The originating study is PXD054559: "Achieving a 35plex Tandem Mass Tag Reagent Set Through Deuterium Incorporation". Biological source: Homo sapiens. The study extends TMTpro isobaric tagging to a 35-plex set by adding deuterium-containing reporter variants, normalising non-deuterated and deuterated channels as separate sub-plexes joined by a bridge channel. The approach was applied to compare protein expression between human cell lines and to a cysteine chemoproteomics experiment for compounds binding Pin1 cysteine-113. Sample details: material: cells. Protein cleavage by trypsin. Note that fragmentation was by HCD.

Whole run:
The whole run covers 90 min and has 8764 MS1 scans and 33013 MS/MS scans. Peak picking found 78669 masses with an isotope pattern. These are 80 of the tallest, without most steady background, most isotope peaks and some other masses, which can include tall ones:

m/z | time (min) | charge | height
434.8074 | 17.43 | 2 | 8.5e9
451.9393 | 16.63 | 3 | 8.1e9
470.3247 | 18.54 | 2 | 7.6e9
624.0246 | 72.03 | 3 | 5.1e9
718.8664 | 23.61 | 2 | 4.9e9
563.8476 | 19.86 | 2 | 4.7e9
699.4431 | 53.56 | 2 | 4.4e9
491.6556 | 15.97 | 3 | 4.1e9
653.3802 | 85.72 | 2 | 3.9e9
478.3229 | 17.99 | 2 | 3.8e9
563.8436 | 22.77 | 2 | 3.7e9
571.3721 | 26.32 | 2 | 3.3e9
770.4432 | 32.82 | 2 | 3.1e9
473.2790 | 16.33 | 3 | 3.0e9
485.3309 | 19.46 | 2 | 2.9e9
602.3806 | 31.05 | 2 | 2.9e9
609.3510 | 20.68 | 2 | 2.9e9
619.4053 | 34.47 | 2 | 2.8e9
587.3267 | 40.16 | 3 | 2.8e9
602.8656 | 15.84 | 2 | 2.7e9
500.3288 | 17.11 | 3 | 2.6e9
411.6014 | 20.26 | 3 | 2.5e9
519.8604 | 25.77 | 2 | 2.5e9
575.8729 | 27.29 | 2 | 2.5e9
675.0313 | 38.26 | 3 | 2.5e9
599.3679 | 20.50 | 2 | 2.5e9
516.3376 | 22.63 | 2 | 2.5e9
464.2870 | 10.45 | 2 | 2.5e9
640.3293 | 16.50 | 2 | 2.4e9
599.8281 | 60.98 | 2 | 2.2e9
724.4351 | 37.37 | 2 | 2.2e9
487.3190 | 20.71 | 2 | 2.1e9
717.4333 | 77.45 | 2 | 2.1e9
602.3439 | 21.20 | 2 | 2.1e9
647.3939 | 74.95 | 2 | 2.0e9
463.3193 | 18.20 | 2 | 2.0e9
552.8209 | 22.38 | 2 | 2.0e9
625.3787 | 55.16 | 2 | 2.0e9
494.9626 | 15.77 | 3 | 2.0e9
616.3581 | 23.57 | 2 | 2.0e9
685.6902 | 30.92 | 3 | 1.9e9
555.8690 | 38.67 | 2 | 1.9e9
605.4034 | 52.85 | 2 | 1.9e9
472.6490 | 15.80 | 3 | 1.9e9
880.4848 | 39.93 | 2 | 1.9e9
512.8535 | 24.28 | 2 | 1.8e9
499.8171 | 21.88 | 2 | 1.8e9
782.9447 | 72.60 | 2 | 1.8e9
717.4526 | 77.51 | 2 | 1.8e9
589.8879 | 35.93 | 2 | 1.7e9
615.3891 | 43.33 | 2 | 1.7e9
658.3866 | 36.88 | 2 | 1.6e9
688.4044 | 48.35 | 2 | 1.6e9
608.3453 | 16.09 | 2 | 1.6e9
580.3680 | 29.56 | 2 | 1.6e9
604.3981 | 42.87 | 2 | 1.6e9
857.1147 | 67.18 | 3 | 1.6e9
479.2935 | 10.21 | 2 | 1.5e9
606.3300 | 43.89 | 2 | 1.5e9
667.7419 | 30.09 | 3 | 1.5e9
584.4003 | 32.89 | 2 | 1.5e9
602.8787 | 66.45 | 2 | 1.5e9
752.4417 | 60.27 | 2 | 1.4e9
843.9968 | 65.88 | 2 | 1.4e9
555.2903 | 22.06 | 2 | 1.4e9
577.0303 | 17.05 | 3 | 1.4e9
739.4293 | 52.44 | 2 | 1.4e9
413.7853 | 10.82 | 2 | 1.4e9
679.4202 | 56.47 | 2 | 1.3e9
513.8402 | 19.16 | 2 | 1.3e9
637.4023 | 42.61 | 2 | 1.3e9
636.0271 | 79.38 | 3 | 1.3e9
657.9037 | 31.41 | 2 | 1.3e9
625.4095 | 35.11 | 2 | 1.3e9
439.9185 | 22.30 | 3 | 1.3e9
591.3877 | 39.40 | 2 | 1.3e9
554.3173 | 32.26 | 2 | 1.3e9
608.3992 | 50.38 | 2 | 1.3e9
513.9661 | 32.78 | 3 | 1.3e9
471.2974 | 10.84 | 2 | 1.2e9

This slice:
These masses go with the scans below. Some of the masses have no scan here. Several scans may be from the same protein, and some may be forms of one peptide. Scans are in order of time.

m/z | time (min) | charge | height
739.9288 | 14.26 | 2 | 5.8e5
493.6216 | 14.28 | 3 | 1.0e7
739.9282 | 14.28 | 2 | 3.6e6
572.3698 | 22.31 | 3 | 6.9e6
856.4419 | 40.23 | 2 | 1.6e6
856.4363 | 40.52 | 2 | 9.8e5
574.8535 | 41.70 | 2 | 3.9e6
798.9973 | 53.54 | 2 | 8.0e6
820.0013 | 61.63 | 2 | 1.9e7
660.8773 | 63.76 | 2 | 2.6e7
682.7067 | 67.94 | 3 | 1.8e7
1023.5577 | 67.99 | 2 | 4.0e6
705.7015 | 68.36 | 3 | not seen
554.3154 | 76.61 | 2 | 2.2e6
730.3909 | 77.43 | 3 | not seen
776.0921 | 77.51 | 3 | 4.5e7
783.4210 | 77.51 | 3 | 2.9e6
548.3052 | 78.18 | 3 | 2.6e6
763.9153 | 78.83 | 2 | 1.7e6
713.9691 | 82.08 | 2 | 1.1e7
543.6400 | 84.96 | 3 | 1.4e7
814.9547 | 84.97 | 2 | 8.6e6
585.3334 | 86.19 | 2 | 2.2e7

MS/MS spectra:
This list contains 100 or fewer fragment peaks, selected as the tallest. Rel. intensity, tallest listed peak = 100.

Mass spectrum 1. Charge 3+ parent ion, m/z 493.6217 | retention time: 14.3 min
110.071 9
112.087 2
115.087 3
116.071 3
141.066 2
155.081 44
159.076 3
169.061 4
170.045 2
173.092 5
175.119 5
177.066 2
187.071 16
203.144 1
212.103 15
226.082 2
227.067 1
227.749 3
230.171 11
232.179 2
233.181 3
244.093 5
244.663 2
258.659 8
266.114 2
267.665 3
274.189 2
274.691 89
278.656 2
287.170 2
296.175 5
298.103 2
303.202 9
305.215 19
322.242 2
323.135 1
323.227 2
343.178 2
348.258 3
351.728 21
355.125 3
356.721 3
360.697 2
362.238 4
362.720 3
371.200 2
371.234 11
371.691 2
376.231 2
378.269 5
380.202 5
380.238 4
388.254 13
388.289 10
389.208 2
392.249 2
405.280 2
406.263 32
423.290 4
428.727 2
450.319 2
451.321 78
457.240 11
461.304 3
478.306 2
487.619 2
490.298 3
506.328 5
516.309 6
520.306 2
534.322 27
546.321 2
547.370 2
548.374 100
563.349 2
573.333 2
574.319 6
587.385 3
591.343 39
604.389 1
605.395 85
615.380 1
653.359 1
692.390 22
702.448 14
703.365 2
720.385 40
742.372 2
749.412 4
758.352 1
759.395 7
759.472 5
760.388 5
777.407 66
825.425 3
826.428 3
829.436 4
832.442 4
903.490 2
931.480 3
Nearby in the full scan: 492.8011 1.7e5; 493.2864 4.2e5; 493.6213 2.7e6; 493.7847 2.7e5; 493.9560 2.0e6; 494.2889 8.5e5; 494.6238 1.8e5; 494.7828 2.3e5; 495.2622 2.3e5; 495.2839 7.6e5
Sequences that fit:
  [+304.2071]-TQGEGPGPK[+304.2071] | firm, 99%
Source protein: E3 ubiquitin-protein ligase ZNF598 (ZNF598, Q86UK7)
Assigned peaks: GP internal 155.081 | GE-CO internal 159.076 | GE-H2O internal 169.061 | GE internal 187.071 | GPG internal 212.103 | GEG-H2O internal 226.082 | GEG internal 244.093 | y2^2 274.691 | y3^2 303.202 | tag ion 305.215 | y4^2 351.728 | a1 378.269 | y5^2 380.238 | b1 406.263 | y1 451.321 | precursor-H2O^3 487.619 | a2 506.328 | b2-H2O 516.309 | b2 534.322 | y2 548.374 | a3 563.349 | b3-H2O 573.333 | b3-NH3 574.319 | y3-H2O 587.385 | b3 591.343 | y3 605.395 | a4 692.390 | y4 702.448 | b4-NH3 703.365 | b4 720.385 | a5 749.412 | b5-H2O 759.395 | y5 759.472 | b5-NH3 760.388 | b5 777.407 | a7 903.490 | b7 931.480

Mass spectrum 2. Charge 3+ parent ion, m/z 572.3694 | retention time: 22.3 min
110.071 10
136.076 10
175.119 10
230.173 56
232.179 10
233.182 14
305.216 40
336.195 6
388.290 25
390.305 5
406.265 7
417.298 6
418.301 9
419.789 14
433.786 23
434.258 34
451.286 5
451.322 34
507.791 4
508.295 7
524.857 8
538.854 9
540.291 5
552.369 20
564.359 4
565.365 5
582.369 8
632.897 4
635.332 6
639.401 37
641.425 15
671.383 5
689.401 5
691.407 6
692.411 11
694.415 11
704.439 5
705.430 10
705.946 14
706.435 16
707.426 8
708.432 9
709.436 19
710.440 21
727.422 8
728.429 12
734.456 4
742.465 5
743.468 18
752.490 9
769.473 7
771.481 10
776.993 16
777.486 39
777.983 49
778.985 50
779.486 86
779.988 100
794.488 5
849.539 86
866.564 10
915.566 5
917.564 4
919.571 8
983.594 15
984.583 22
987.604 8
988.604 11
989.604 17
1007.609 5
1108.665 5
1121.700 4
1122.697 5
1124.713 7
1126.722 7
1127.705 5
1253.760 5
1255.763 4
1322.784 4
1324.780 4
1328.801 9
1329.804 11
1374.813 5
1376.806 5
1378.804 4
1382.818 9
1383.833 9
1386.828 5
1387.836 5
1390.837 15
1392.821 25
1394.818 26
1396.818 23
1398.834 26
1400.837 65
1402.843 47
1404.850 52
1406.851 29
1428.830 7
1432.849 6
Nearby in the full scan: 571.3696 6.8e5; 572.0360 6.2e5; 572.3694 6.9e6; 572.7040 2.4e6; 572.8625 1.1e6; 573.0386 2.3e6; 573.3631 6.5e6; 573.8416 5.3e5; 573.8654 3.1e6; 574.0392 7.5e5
Sequences that fit:
  [+304.2071]-EK[+304.2071]PLSTK[+304.2071] | firm, 99%
Source protein: E3 ubiquitin-protein ligase ZNF598 (ZNF598, Q86UK7)
Assigned peaks: tag ion 305.216 | a1 406.265 | b2^2 433.786 | b1 434.258 | y1 451.322 | b4^2 538.854 | y2 552.369 | b5^2 582.369 | b6^2 632.897 | y3 639.401 | y6^2 641.425 | y4 752.490 | y5 849.539 | b2 866.564

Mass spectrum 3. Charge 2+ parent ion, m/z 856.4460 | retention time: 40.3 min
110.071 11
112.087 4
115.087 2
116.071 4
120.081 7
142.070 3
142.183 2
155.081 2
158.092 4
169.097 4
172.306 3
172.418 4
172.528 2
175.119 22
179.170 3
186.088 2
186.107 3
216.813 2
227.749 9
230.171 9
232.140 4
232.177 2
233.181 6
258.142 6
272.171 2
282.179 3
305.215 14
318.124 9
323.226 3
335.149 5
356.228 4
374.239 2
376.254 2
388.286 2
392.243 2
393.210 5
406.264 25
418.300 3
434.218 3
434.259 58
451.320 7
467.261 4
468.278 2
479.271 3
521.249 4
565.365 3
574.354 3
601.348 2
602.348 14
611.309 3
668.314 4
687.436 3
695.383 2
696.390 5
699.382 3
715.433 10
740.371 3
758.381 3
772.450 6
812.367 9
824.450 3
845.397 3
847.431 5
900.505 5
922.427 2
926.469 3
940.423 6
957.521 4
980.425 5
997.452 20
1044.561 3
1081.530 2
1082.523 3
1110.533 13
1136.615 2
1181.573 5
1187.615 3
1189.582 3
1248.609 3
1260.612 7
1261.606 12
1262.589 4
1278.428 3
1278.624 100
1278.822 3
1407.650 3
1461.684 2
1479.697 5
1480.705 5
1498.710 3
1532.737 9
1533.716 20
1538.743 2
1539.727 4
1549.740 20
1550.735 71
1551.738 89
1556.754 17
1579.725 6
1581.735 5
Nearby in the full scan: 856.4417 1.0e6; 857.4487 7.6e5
Sequences that fit:
  [+304.2071]-EPALGQGSFSVC[+57.0215]R | firm, 99%
Source protein: Ribosomal protein S6 kinase alpha-4 (RPS6KA4, O75676)
Assigned peaks: immonium R-NH3 112.087 | immonium F 120.081 | y1-NH3 158.092 | PA internal 169.097 | y1 175.119 | GQ internal 186.088 | PAL internal 282.179 | tag ion 305.215 | y2-NH3 318.124 | y2 335.149 | a1 406.264 | y3 434.218 | b1 434.259 | PALGQ internal 467.261 | y4 521.249 | a3 574.354 | b3 602.348 | y5 668.314 | a4 687.436 | b4 715.433 | b5 772.450 | y7 812.367 | precursor-H2O^2 847.431 | b6 900.505 | y8-H2O 922.427 | y8 940.423 | b7 957.521 | y9-NH3 980.425 | y9 997.452 | b8 1044.561 | y10 1110.533 | y11 1181.573 | y12-H2O 1260.612 | y12-NH3 1261.606 | y12 1278.624

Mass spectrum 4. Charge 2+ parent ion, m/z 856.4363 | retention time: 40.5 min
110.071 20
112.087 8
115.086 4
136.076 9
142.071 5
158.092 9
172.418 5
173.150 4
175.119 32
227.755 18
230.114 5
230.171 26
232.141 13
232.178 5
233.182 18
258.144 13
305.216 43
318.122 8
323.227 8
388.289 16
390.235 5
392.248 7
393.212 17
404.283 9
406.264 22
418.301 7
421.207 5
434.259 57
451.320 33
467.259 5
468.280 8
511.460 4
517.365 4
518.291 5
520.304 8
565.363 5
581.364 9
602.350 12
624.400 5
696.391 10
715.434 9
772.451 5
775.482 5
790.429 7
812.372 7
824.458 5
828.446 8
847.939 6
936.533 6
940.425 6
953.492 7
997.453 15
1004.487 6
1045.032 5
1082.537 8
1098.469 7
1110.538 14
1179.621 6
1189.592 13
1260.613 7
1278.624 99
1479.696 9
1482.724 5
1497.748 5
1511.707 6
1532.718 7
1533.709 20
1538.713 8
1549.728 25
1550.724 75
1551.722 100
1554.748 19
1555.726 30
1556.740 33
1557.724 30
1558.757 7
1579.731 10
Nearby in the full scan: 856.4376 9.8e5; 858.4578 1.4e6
The same precursor as scan 3 and at about the same time. The peaks in common include that scan's b4, b5, y1, y7, y8, y9, y10 and y12.
Sequences that fit:
  [+304.2071]-EPALGQGSFSVC[+57.0215]R | good, 90%
Source protein: Ribosomal protein S6 kinase alpha-4 (RPS6KA4, O75676)
Assigned peaks: immonium R-NH3 112.087 | y1-NH3 158.092 | y1 175.119 | tag ion 305.216 | y2-NH3 318.122 | a1 406.264 | SFSV internal 421.207 | b1 434.259 | PALGQ internal 467.259 | b3 602.350 | b4 715.434 | b5 772.451 | y7 812.372 | y8 940.425 | y9 997.453 | y10 1110.538 | y12-H2O 1260.613 | y12 1278.624

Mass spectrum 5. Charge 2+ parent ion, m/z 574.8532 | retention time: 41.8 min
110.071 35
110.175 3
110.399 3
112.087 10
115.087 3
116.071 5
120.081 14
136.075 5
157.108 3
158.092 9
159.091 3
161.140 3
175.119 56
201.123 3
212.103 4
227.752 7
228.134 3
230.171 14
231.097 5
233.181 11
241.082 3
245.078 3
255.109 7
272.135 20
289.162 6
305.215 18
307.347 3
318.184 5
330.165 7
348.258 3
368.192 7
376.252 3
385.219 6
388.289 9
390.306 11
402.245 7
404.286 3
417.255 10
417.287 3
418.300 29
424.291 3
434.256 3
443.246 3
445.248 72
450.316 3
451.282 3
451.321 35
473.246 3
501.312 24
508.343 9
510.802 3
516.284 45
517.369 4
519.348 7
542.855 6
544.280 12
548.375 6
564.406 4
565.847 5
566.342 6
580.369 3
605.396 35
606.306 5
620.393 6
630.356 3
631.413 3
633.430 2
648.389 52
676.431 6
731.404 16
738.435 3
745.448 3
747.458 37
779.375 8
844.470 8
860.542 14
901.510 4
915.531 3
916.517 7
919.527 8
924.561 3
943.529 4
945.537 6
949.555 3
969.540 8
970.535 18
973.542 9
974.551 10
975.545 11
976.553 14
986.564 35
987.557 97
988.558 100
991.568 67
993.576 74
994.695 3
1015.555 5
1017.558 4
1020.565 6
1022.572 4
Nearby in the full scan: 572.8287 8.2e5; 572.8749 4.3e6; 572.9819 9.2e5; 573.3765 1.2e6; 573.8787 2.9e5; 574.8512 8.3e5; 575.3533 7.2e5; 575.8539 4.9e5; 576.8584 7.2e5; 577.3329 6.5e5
Sequences that fit:
  [+304.2071]-LTEVLNR | firm, 99%
Source protein: tRNA (32-2'-O)-methyltransferase regulator THADA (THADA, Q6YHU6) (or a close relative)
Assigned peaks: immonium R-NH3 112.087 | y1-H2O 157.108 | y1-NH3 158.092 | y1 175.119 | y2-NH3 272.135 | y2 289.162 | tag ion 305.215 | TEV internal 330.165 | y3-NH3 385.219 | a1 390.306 | y3 402.245 | b1 418.300 | TEVL internal 443.246 | y4 501.312 | b2 519.348 | precursor-H2O^2 565.847 | precursor-NH3^2 566.342 | a3 620.393 | y5 630.356 | b3 648.389 | y6 731.404 | b4 747.458 | b5 860.542

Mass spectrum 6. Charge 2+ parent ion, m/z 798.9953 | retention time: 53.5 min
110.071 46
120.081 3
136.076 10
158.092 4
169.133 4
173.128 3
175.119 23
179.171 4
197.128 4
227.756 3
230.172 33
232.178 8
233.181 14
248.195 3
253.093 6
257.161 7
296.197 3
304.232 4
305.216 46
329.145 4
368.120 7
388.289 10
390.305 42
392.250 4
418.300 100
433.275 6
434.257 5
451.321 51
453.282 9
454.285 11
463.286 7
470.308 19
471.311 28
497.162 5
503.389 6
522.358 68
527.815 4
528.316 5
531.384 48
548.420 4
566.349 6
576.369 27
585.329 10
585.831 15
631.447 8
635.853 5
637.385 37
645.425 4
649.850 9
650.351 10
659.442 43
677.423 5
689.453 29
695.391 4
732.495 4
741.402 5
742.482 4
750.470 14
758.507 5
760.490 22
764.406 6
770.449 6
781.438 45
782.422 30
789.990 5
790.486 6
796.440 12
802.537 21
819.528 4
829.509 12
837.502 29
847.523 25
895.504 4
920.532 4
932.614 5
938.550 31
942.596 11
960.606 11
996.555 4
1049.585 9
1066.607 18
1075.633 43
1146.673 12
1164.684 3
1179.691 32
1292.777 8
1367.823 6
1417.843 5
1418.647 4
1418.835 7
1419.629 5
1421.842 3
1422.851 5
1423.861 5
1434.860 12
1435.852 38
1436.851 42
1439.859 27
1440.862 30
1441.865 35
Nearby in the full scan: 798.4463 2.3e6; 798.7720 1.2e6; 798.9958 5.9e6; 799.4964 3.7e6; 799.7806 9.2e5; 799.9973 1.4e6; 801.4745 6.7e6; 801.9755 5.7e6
Sequences that fit:
  [+304.2071]-ILQTSIDAK[+304.2071] | firm, 99%
Source protein: tRNA (32-2'-O)-methyltransferase regulator THADA (THADA, Q6YHU6)
Assigned peaks: tag ion 305.216 | a1 390.305 | b1 418.300 | y1 451.321 | a2 503.389 | y2 522.358 | b2 531.384 | a3 631.447 | y3 637.385 | b3 659.442 | a4 732.495 | b4-H2O 742.482 | y4 750.470 | b4 760.490 | precursor-H2O^2 789.990 | precursor-NH3^2 790.486 | a5 819.528 | b5-H2O 829.509 | y5 837.502 | b5 847.523 | y6-H2O 920.532 | a6 932.614 | y6 938.550 | b6-H2O 942.596 | b6 960.606 | y7-NH3 1049.585 | y7 1066.607 | b7 1075.633 | b8 1146.673 | y8 1179.691

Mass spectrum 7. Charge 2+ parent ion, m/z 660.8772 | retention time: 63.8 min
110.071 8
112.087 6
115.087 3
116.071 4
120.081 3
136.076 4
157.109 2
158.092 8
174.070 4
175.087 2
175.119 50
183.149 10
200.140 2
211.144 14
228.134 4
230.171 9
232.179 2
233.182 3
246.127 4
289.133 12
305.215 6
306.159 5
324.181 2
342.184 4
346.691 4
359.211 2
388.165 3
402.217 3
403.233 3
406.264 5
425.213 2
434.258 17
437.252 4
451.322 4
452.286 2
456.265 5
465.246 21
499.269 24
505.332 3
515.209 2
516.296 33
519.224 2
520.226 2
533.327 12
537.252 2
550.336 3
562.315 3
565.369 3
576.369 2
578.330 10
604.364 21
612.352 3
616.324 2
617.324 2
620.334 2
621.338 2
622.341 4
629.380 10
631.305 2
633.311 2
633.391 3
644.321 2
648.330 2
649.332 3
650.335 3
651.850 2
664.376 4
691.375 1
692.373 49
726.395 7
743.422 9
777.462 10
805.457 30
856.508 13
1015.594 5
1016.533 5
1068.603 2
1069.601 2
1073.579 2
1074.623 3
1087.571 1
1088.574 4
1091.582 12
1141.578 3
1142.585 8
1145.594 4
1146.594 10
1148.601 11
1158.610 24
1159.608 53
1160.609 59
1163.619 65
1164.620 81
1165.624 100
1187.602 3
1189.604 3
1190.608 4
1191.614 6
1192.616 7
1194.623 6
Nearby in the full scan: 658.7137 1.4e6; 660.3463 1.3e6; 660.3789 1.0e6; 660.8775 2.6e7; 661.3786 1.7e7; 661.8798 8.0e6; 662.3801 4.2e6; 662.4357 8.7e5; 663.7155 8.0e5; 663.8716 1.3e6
Sequences that fit:
  [+304.2071]-C[+57.0215]INIPLMR | firm, 99%
Source protein: Sideroflexin-1 (SFXN1, Q9H9B4) (or a close relative)
Assigned peaks: immonium R-NH3 112.087 | y1-H2O 157.109 | y1-NH3 158.092 | y1 175.119 | y2-NH3 289.133 | tag ion 305.215 | y2 306.159 | PLM internal 342.184 | y3-NH3 402.217 | a1 437.252 | b1 465.246 | y4-NH3 499.269 | y4 516.296 | a2 550.336 | b2 578.330 | y5-NH3 612.352 | y5 629.380 | a3 664.376 | b3 692.373 | y6-NH3 726.395 | y6 743.422 | a4 777.462 | b4 805.457 | y7 856.508 | b6 1015.594

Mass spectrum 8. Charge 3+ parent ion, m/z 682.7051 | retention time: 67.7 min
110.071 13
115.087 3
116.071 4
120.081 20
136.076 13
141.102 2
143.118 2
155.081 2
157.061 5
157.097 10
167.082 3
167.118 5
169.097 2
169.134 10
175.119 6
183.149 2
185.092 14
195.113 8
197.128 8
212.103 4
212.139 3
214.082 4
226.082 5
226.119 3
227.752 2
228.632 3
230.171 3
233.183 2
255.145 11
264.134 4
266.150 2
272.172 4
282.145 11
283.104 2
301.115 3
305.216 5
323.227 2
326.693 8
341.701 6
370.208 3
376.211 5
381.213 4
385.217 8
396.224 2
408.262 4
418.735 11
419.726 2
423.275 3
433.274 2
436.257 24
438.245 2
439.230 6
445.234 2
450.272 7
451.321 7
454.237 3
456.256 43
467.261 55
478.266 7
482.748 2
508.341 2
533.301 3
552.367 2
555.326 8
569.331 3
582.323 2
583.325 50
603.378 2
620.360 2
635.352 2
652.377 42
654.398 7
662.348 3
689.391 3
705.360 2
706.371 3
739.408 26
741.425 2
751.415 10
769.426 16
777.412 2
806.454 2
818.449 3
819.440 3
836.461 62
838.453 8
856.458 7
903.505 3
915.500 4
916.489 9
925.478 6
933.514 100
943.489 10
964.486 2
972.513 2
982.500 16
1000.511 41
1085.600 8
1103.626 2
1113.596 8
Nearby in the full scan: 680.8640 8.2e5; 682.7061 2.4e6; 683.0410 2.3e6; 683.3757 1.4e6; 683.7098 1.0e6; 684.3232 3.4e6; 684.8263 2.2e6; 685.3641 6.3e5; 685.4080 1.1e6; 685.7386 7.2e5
Sequences that fit:
  [+304.2071]-MFVSSSGLPPSPVPSPR | firm, 99%
Source protein: PABIR family member 2 (PABIR2, Q7Z309)
Assigned peaks: immonium F 120.081 | PS-CO internal 157.097 | PS-H2O internal 167.082 | PP-CO internal 167.118 | PV-CO internal 169.134 | y1 175.119 | PS internal 185.092 | PP internal 195.113 | PV internal 197.128 | y4^2 228.632 | y2-NH3 255.145 | PPS-H2O internal 264.134 | y2 272.172 | PPS internal 282.145 | tag ion 305.216 | y6^2 326.693 | y7^2 370.208 | PSPV internal 381.213 | a1 408.262 | y8^2 418.735 | b1 436.257 | y4-H2O 438.245 | y4-NH3 439.230 | y4 456.256 | y9^2 467.261 | PPSPV internal 478.266 | y5 555.326 | b2 583.325 | y6-NH3 635.352 | y6 652.377 | a3 654.398 | y7 739.408 | a4 741.425 | b4-H2O 751.415 | b4 769.426 | y8-H2O 818.449 | y8-NH3 819.440 | y8 836.461 | b5-H2O 838.453 | b5 856.458 | y9-H2O 915.500 | y9-NH3 916.489 | b6-H2O 925.478 | y9 933.514 | b6 943.489 | a7 972.513 | b7-H2O 982.500 | b7 1000.511 | y11-H2O 1085.600 | y11 1103.626 | b8 1113.596

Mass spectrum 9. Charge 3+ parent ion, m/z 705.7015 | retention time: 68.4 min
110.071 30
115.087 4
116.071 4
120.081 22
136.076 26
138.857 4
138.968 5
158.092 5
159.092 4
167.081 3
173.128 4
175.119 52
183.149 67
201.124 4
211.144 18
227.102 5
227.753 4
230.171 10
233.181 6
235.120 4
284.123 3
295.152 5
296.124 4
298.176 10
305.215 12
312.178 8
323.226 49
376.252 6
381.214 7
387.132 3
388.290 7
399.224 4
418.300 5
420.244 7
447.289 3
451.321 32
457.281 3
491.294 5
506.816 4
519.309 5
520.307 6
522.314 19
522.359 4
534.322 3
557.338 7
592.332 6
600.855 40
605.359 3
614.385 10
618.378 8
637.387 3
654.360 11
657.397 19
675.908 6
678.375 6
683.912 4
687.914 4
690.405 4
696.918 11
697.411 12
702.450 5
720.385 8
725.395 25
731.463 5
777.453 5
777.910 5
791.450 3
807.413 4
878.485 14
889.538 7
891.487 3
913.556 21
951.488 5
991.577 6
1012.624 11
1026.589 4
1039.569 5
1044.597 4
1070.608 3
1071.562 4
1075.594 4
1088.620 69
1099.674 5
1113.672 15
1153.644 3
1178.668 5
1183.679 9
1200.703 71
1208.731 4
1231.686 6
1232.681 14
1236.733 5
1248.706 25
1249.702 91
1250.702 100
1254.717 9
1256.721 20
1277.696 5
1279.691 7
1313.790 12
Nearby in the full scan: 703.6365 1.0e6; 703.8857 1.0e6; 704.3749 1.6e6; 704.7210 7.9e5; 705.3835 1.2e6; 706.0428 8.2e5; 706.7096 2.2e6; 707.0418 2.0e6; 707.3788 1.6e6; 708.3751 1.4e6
Sequences that fit:
  [+304.2071]-WYAPEC[+57.0215]INYYK[+304.2071] | good, 90%
Source protein: Tyrosine-protein kinase SYK (SYK, P43405)
Assigned peaks: immonium Y 136.076 | immonium W 159.092 | tag ion 305.215 | y1 451.321 | b1 491.294 | y2 614.385 | b2 654.360 | a3 697.411 | b3 725.395 | y3 777.453 | y4 891.487 | b5 951.488

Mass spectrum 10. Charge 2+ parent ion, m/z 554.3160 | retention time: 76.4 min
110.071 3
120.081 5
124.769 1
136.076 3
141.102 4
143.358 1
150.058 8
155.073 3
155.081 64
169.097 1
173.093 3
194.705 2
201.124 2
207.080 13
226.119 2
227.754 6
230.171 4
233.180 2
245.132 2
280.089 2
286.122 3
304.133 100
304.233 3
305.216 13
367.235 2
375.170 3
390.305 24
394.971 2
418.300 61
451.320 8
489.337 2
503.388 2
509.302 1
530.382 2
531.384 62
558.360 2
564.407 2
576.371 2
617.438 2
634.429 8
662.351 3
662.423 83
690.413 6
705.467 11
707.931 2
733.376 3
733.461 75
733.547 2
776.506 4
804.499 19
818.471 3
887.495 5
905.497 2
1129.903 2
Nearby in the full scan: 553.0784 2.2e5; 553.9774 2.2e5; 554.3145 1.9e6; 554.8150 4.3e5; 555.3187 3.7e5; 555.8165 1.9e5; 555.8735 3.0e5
Sequences that fit:
  [+304.2071]-ILMAAPGM | firm, 99%
Source protein: Sideroflexin-1 (SFXN1, Q9H9B4)
Assigned peaks: AP-CO internal 141.102 | y1 150.058 | PG internal 155.081 | AP internal 169.097 | y2 207.080 | APG internal 226.119 | LM internal 245.132 | y3-H2O 286.122 | y3 304.133 | tag ion 305.216 | y4 375.170 | a1 390.305 | b1 418.300 | a2 503.388 | b2 531.384 | a3 634.429 | b3 662.423 | a4 705.467 | b4 733.461 | a5 776.506 | b5 804.499

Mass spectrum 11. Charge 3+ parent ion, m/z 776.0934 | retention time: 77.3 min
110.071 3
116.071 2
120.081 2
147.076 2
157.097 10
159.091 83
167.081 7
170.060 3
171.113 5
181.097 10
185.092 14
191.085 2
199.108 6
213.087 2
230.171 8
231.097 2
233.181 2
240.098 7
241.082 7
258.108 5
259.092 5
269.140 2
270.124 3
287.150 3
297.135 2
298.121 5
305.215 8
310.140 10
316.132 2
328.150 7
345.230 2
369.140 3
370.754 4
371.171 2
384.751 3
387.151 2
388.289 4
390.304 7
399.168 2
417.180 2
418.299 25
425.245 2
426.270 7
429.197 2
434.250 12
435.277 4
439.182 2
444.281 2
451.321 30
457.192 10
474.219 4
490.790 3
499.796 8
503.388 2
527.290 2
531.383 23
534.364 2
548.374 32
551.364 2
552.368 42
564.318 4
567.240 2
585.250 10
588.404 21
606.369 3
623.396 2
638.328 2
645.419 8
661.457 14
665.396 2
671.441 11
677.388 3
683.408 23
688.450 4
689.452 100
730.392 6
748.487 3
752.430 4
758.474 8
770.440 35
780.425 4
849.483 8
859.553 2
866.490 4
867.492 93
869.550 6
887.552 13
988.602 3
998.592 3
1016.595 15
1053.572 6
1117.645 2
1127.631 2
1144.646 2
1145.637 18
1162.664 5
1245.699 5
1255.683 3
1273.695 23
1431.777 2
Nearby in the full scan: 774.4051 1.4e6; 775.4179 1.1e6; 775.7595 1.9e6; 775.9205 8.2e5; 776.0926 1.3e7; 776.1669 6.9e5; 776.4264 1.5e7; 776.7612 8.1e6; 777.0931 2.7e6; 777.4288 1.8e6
Sequences that fit:
  [+304.2071]-LLGTPTEEQWPSMTK[+304.2071] | firm, 99%
Source protein: Cyclin-dependent kinase 5 (CDK5, Q00535)
Assigned peaks: PS-CO internal 157.097 | immonium W 159.091 | PS-H2O internal 167.081 | LG internal 171.113 | TP-H2O internal 181.097 | PS internal 185.092 | TP internal 199.108 | TE-H2O internal 213.087 | TE internal 231.097 | EQ-H2O internal 240.098 | EE-H2O internal 241.082 | EQ internal 258.108 | EE internal 259.092 | PSM-H2O internal 298.121 | tag ion 305.215 | PTE-H2O internal 310.140 | PSM internal 316.132 | PTE internal 328.150 | EEQ-H2O internal 369.140 | WPS internal 371.171 | EEQ internal 387.151 | a1 390.304 | PSMT internal 417.180 | b1 418.299 | y5-H2O^2 425.245 | TPTE internal 429.197 | y5^2 434.250 | y1 451.321 | PTEE internal 457.192 | a2 503.388 | y6^2 527.290 | b2 531.383 | y2 552.368 | PTEEQ internal 585.250 | b3 588.404 | a4 661.457 | y3-H2O 665.396 | b4-H2O 671.441 | y3 683.408 | b4 689.452 | y4-H2O 752.430 | y4 770.440 | y5-H2O 849.483 | a6 859.553 | y5 867.492 | b6 887.552 | a7 988.602 | b7-H2O 998.592 | b7 1016.595 | y6 1053.572 | a8 1117.645 | b8-H2O 1127.631 | b8 1145.637 | a9 1245.699 | b9-H2O 1255.683 | b9 1273.695

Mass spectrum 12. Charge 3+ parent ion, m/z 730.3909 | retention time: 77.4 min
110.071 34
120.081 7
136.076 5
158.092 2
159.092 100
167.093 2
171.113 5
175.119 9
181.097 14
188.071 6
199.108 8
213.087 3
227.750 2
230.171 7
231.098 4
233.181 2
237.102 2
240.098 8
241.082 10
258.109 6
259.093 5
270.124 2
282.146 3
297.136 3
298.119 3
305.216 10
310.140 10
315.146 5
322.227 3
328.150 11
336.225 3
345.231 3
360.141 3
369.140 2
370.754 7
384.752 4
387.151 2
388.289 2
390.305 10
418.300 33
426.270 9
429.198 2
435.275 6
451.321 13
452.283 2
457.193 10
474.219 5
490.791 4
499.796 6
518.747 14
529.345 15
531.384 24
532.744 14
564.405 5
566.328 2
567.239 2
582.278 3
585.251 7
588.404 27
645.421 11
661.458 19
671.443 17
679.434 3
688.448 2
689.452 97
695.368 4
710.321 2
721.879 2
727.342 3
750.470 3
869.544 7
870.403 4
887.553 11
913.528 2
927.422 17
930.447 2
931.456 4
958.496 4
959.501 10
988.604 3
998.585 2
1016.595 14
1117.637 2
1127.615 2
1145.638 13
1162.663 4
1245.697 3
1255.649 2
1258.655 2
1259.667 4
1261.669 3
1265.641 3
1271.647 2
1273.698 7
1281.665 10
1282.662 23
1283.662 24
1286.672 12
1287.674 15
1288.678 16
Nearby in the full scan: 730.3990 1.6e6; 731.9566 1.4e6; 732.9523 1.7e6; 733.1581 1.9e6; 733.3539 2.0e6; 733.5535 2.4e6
Sequences that fit: unknown

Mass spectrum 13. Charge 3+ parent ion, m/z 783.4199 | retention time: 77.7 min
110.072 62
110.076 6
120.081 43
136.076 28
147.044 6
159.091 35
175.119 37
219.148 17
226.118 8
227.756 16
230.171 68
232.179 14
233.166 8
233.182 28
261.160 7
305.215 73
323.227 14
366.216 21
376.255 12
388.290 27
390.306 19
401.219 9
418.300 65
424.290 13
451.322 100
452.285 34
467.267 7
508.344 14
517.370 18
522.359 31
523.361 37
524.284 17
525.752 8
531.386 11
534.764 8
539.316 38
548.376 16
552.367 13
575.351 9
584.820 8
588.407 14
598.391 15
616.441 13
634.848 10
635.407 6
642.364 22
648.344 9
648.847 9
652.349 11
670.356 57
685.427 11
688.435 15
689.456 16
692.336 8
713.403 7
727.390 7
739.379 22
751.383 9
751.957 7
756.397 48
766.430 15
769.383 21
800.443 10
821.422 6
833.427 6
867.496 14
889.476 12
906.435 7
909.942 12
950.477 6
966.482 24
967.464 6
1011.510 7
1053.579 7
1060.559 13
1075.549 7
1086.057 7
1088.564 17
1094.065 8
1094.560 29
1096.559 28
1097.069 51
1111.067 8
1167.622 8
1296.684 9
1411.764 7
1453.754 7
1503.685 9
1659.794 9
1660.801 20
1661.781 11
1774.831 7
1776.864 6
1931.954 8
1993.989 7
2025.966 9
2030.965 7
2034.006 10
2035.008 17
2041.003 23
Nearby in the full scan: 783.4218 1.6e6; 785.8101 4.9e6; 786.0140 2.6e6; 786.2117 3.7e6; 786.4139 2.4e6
Compared with scan 11, this peptide measures about 21.98 Da heavier. The peaks in common include scan 11's b1, b2, b3, b4, y1, y2, y5 and y6. Moved by the same mass: scan 11's b8 to 1167.622.
Sequences that fit:
  [+304.2071]-LLGTPTEEQWPSMTK[+304.2071] plus a sodium ion in place of a proton (+21.982 Da), site not determined | good, 90%
Source protein: Cyclin-dependent kinase 5 (CDK5, Q00535)
Assigned peaks: immonium W 159.091 | tag ion 305.215 | a1 390.306 | b1 418.300 | y1 451.322 | b2 531.386 | y2 552.367 | b3 588.407 | b4 689.456 | y5 867.496 | y6 1053.579 | b8 1167.622 | y11 1659.794

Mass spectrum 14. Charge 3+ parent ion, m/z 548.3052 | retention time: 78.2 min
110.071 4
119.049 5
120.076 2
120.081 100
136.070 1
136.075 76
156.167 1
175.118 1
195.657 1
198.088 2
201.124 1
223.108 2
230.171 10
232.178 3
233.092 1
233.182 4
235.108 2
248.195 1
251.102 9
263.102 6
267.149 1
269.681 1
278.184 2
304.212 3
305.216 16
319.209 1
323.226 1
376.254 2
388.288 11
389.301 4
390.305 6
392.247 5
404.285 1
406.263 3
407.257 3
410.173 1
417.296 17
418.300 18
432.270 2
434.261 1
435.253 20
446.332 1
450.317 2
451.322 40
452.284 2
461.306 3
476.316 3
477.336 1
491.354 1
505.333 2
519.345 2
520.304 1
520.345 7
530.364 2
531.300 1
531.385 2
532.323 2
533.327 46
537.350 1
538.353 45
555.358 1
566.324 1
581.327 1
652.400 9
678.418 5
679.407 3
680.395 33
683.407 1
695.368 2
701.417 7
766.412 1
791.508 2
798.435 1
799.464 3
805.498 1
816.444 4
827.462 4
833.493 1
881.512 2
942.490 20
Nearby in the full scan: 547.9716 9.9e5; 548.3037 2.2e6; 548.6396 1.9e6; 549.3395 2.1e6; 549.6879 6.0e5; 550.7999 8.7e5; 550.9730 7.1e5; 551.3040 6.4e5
Sequences that fit:
  [+304.2071]-IDFFDYSK[+304.2071] | firm, 99%
Source protein: E3 ubiquitin-protein ligase RNF216 (RNF216, Q9NWF9)
Assigned peaks: immonium F 120.081 | immonium Y 136.075 | YS-CO internal 223.108 | YS-H2O internal 233.092 | DF-CO internal 235.108 | YS internal 251.102 | DF internal 263.102 | y2^2 269.681 | tag ion 305.216 | a1 390.305 | DFF internal 410.173 | b1 418.300 | y1 451.322 | a2 505.333 | y2-H2O 520.345 | b2 533.327 | y2 538.353 | a3 652.400 | b3 680.395 | y3-H2O 683.407 | y3 701.417 | y4-H2O 798.435 | a4 799.464 | y4 816.444 | b4 827.462 | b5 942.490

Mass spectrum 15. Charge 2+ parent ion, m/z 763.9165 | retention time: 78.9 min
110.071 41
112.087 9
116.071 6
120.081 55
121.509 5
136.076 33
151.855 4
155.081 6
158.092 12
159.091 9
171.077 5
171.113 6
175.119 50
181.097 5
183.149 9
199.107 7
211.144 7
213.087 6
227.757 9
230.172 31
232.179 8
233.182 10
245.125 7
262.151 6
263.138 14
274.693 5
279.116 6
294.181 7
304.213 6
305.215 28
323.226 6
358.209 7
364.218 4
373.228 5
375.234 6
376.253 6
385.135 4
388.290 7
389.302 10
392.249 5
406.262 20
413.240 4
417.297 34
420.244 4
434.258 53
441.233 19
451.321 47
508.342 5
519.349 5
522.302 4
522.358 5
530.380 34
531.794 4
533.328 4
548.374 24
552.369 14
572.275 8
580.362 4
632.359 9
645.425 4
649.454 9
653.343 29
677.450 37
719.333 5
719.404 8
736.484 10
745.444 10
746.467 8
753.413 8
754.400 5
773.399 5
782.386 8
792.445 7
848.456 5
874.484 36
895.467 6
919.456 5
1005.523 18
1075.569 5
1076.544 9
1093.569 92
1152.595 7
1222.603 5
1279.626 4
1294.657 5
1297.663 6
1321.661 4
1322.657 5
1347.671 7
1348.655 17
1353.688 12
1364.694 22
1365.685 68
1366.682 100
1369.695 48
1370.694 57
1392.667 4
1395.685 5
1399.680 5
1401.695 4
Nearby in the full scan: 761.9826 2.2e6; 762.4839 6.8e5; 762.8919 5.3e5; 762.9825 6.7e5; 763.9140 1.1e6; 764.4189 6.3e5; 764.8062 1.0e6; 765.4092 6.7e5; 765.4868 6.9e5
Sequences that fit:
  [+304.2071]-EPTLEMFLSR | firm, 99%
Source protein: tRNA (32-2'-O)-methyltransferase regulator THADA (THADA, Q6YHU6)
Assigned peaks: immonium R-NH3 112.087 | immonium F 120.081 | y1-NH3 158.092 | y1 175.119 | y2-NH3 245.125 | y2 262.151 | tag ion 305.215 | y3-NH3 358.209 | y3 375.234 | a1 406.262 | b1 434.258 | PTLE internal 441.233 | y4 522.302 | PTLEM internal 572.275 | b3 632.359 | y5 653.343 | b4 745.444 | y6 782.386 | b5 874.484 | y7 895.467 | b6 1005.523 | y9-H2O 1075.569 | y9-NH3 1076.544 | y9 1093.569 | b7 1152.595

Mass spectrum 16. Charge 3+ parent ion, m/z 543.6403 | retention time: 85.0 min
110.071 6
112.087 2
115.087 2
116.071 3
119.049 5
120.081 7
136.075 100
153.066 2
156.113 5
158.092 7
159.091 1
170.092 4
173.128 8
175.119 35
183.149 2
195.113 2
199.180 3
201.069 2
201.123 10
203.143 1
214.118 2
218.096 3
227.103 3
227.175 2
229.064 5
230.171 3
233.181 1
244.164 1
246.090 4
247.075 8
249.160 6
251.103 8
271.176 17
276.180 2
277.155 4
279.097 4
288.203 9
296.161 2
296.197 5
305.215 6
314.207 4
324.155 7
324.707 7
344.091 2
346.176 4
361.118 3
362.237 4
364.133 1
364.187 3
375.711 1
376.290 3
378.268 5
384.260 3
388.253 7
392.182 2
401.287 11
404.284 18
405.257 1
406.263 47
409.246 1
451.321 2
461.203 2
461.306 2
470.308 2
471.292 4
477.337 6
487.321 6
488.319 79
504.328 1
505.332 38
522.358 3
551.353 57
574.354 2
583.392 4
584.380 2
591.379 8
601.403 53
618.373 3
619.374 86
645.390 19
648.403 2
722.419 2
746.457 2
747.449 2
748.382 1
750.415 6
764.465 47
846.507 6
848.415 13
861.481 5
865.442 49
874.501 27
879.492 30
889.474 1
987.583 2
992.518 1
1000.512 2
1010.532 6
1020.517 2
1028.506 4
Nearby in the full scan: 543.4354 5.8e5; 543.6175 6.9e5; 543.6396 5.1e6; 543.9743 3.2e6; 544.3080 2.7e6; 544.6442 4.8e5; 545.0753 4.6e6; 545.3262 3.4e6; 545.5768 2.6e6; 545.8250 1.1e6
Sequences that fit:
  [+304.2071]-TVNMDYLSLLR | firm, 99%
Source protein: Replication factor C subunit 1 (RFC1, P35251)
Assigned peaks: immonium R-NH3 112.087 | immonium Y 136.075 | y1-NH3 158.092 | LS-CO internal 173.128 | y1 175.119 | LL-CO internal 199.180 | LS internal 201.123 | VN internal 214.118 | NM-CO internal 218.096 | LL internal 227.175 | NM internal 246.090 | MD internal 247.075 | YL-CO internal 249.160 | DY-CO internal 251.103 | y2-NH3 271.176 | YL internal 277.155 | DY internal 279.097 | y2 288.203 | LSL-H2O internal 296.197 | tag ion 305.215 | LSL internal 314.207 | YLS-H2O internal 346.176 | NMD internal 361.118 | YLS internal 364.187 | a1 378.268 | y3-NH3 384.260 | DYL internal 392.182 | y3 401.287 | b1 406.263 | y4-H2O 470.308 | y4-NH3 471.292 | a2 477.337 | b2-H2O 487.321 | y4 488.319 | b2 505.332 | y5-H2O 583.392 | y5-NH3 584.380 | a3 591.379 | y5 601.403 | b3 619.374 | a4 722.419 | y6-H2O 746.457 | b4 750.415 | y6 764.465 | b5-NH3 848.415 | y7-H2O 861.481 | b5 865.442 | y7 879.492 | y8-H2O 992.518 | a6 1000.512 | y8 1010.532 | b6 1028.506

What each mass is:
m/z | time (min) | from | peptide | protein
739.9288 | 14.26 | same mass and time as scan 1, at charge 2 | [+304.2071]-TQGEGPGPK[+304.2071] | ZNF598
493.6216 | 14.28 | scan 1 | [+304.2071]-TQGEGPGPK[+304.2071] | ZNF598
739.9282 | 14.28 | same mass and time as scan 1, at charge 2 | [+304.2071]-TQGEGPGPK[+304.2071] | ZNF598
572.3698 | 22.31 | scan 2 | [+304.2071]-EK[+304.2071]PLSTK[+304.2071] | ZNF598
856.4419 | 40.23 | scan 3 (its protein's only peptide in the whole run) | [+304.2071]-EPALGQGSFSVC[+57.0215]R | RPS6KA4 (rests on one peptide)
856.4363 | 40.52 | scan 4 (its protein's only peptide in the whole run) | [+304.2071]-EPALGQGSFSVC[+57.0215]R | RPS6KA4 (rests on one peptide)
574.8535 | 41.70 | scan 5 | [+304.2071]-LTEVLNR | THADA (or a close relative)
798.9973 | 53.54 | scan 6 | [+304.2071]-ILQTSIDAK[+304.2071] | THADA
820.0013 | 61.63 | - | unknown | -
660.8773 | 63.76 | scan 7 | [+304.2071]-C[+57.0215]INIPLMR | SFXN1 (or a close relative)
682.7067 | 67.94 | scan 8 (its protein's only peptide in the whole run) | [+304.2071]-MFVSSSGLPPSPVPSPR | PABIR2 (rests on one peptide)
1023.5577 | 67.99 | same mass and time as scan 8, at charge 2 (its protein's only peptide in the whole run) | [+304.2071]-MFVSSSGLPPSPVPSPR | PABIR2 (rests on one peptide)
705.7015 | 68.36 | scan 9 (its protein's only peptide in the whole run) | [+304.2071]-WYAPEC[+57.0215]INYYK[+304.2071] | SYK (rests on one peptide)
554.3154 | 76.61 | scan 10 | [+304.2071]-ILMAAPGM | SFXN1
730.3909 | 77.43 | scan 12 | unknown | -
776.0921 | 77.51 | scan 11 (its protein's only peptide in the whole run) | [+304.2071]-LLGTPTEEQWPSMTK[+304.2071] | CDK5 (rests on one peptide)
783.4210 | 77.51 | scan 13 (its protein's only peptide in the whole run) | [+304.2071]-LLGTPTEEQWPSMTK[+304.2071] with a sodium ion in place of a proton (+21.982 Da) (unlocalised) | CDK5 (rests on one peptide)
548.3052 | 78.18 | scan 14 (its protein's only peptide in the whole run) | [+304.2071]-IDFFDYSK[+304.2071] | RNF216 (rests on one peptide)
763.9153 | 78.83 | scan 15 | [+304.2071]-EPTLEMFLSR | THADA
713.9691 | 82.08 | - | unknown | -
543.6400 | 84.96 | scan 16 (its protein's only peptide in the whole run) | [+304.2071]-TVNMDYLSLLR | RFC1 (rests on one peptide)
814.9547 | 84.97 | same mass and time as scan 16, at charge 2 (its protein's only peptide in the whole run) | [+304.2071]-TVNMDYLSLLR | RFC1 (rests on one peptide)
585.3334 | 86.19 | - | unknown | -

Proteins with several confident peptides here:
- Scans 1 and 2: 2 peptides of E3 ubiquitin-protein ligase ZNF598 (ZNF598, Q86UK7). These scans cover residues 395-403 and 838-844 of its 904 residues.
- Scans 5, 6 and 15: 3 peptides of tRNA (32-2'-O)-methyltransferase regulator THADA (THADA, Q6YHU6). These scans cover residues 349-358, 567-575 and 1119-1125 of its 1953 residues. 1 of the peptides could also come from a close relative.
- Scans 7 and 10: 2 peptides of Sideroflexin-1 (SFXN1, Q9H9B4). These scans cover residues 190-197 and 234-241 of its 322 residues. 1 of the peptides could also come from a close relative.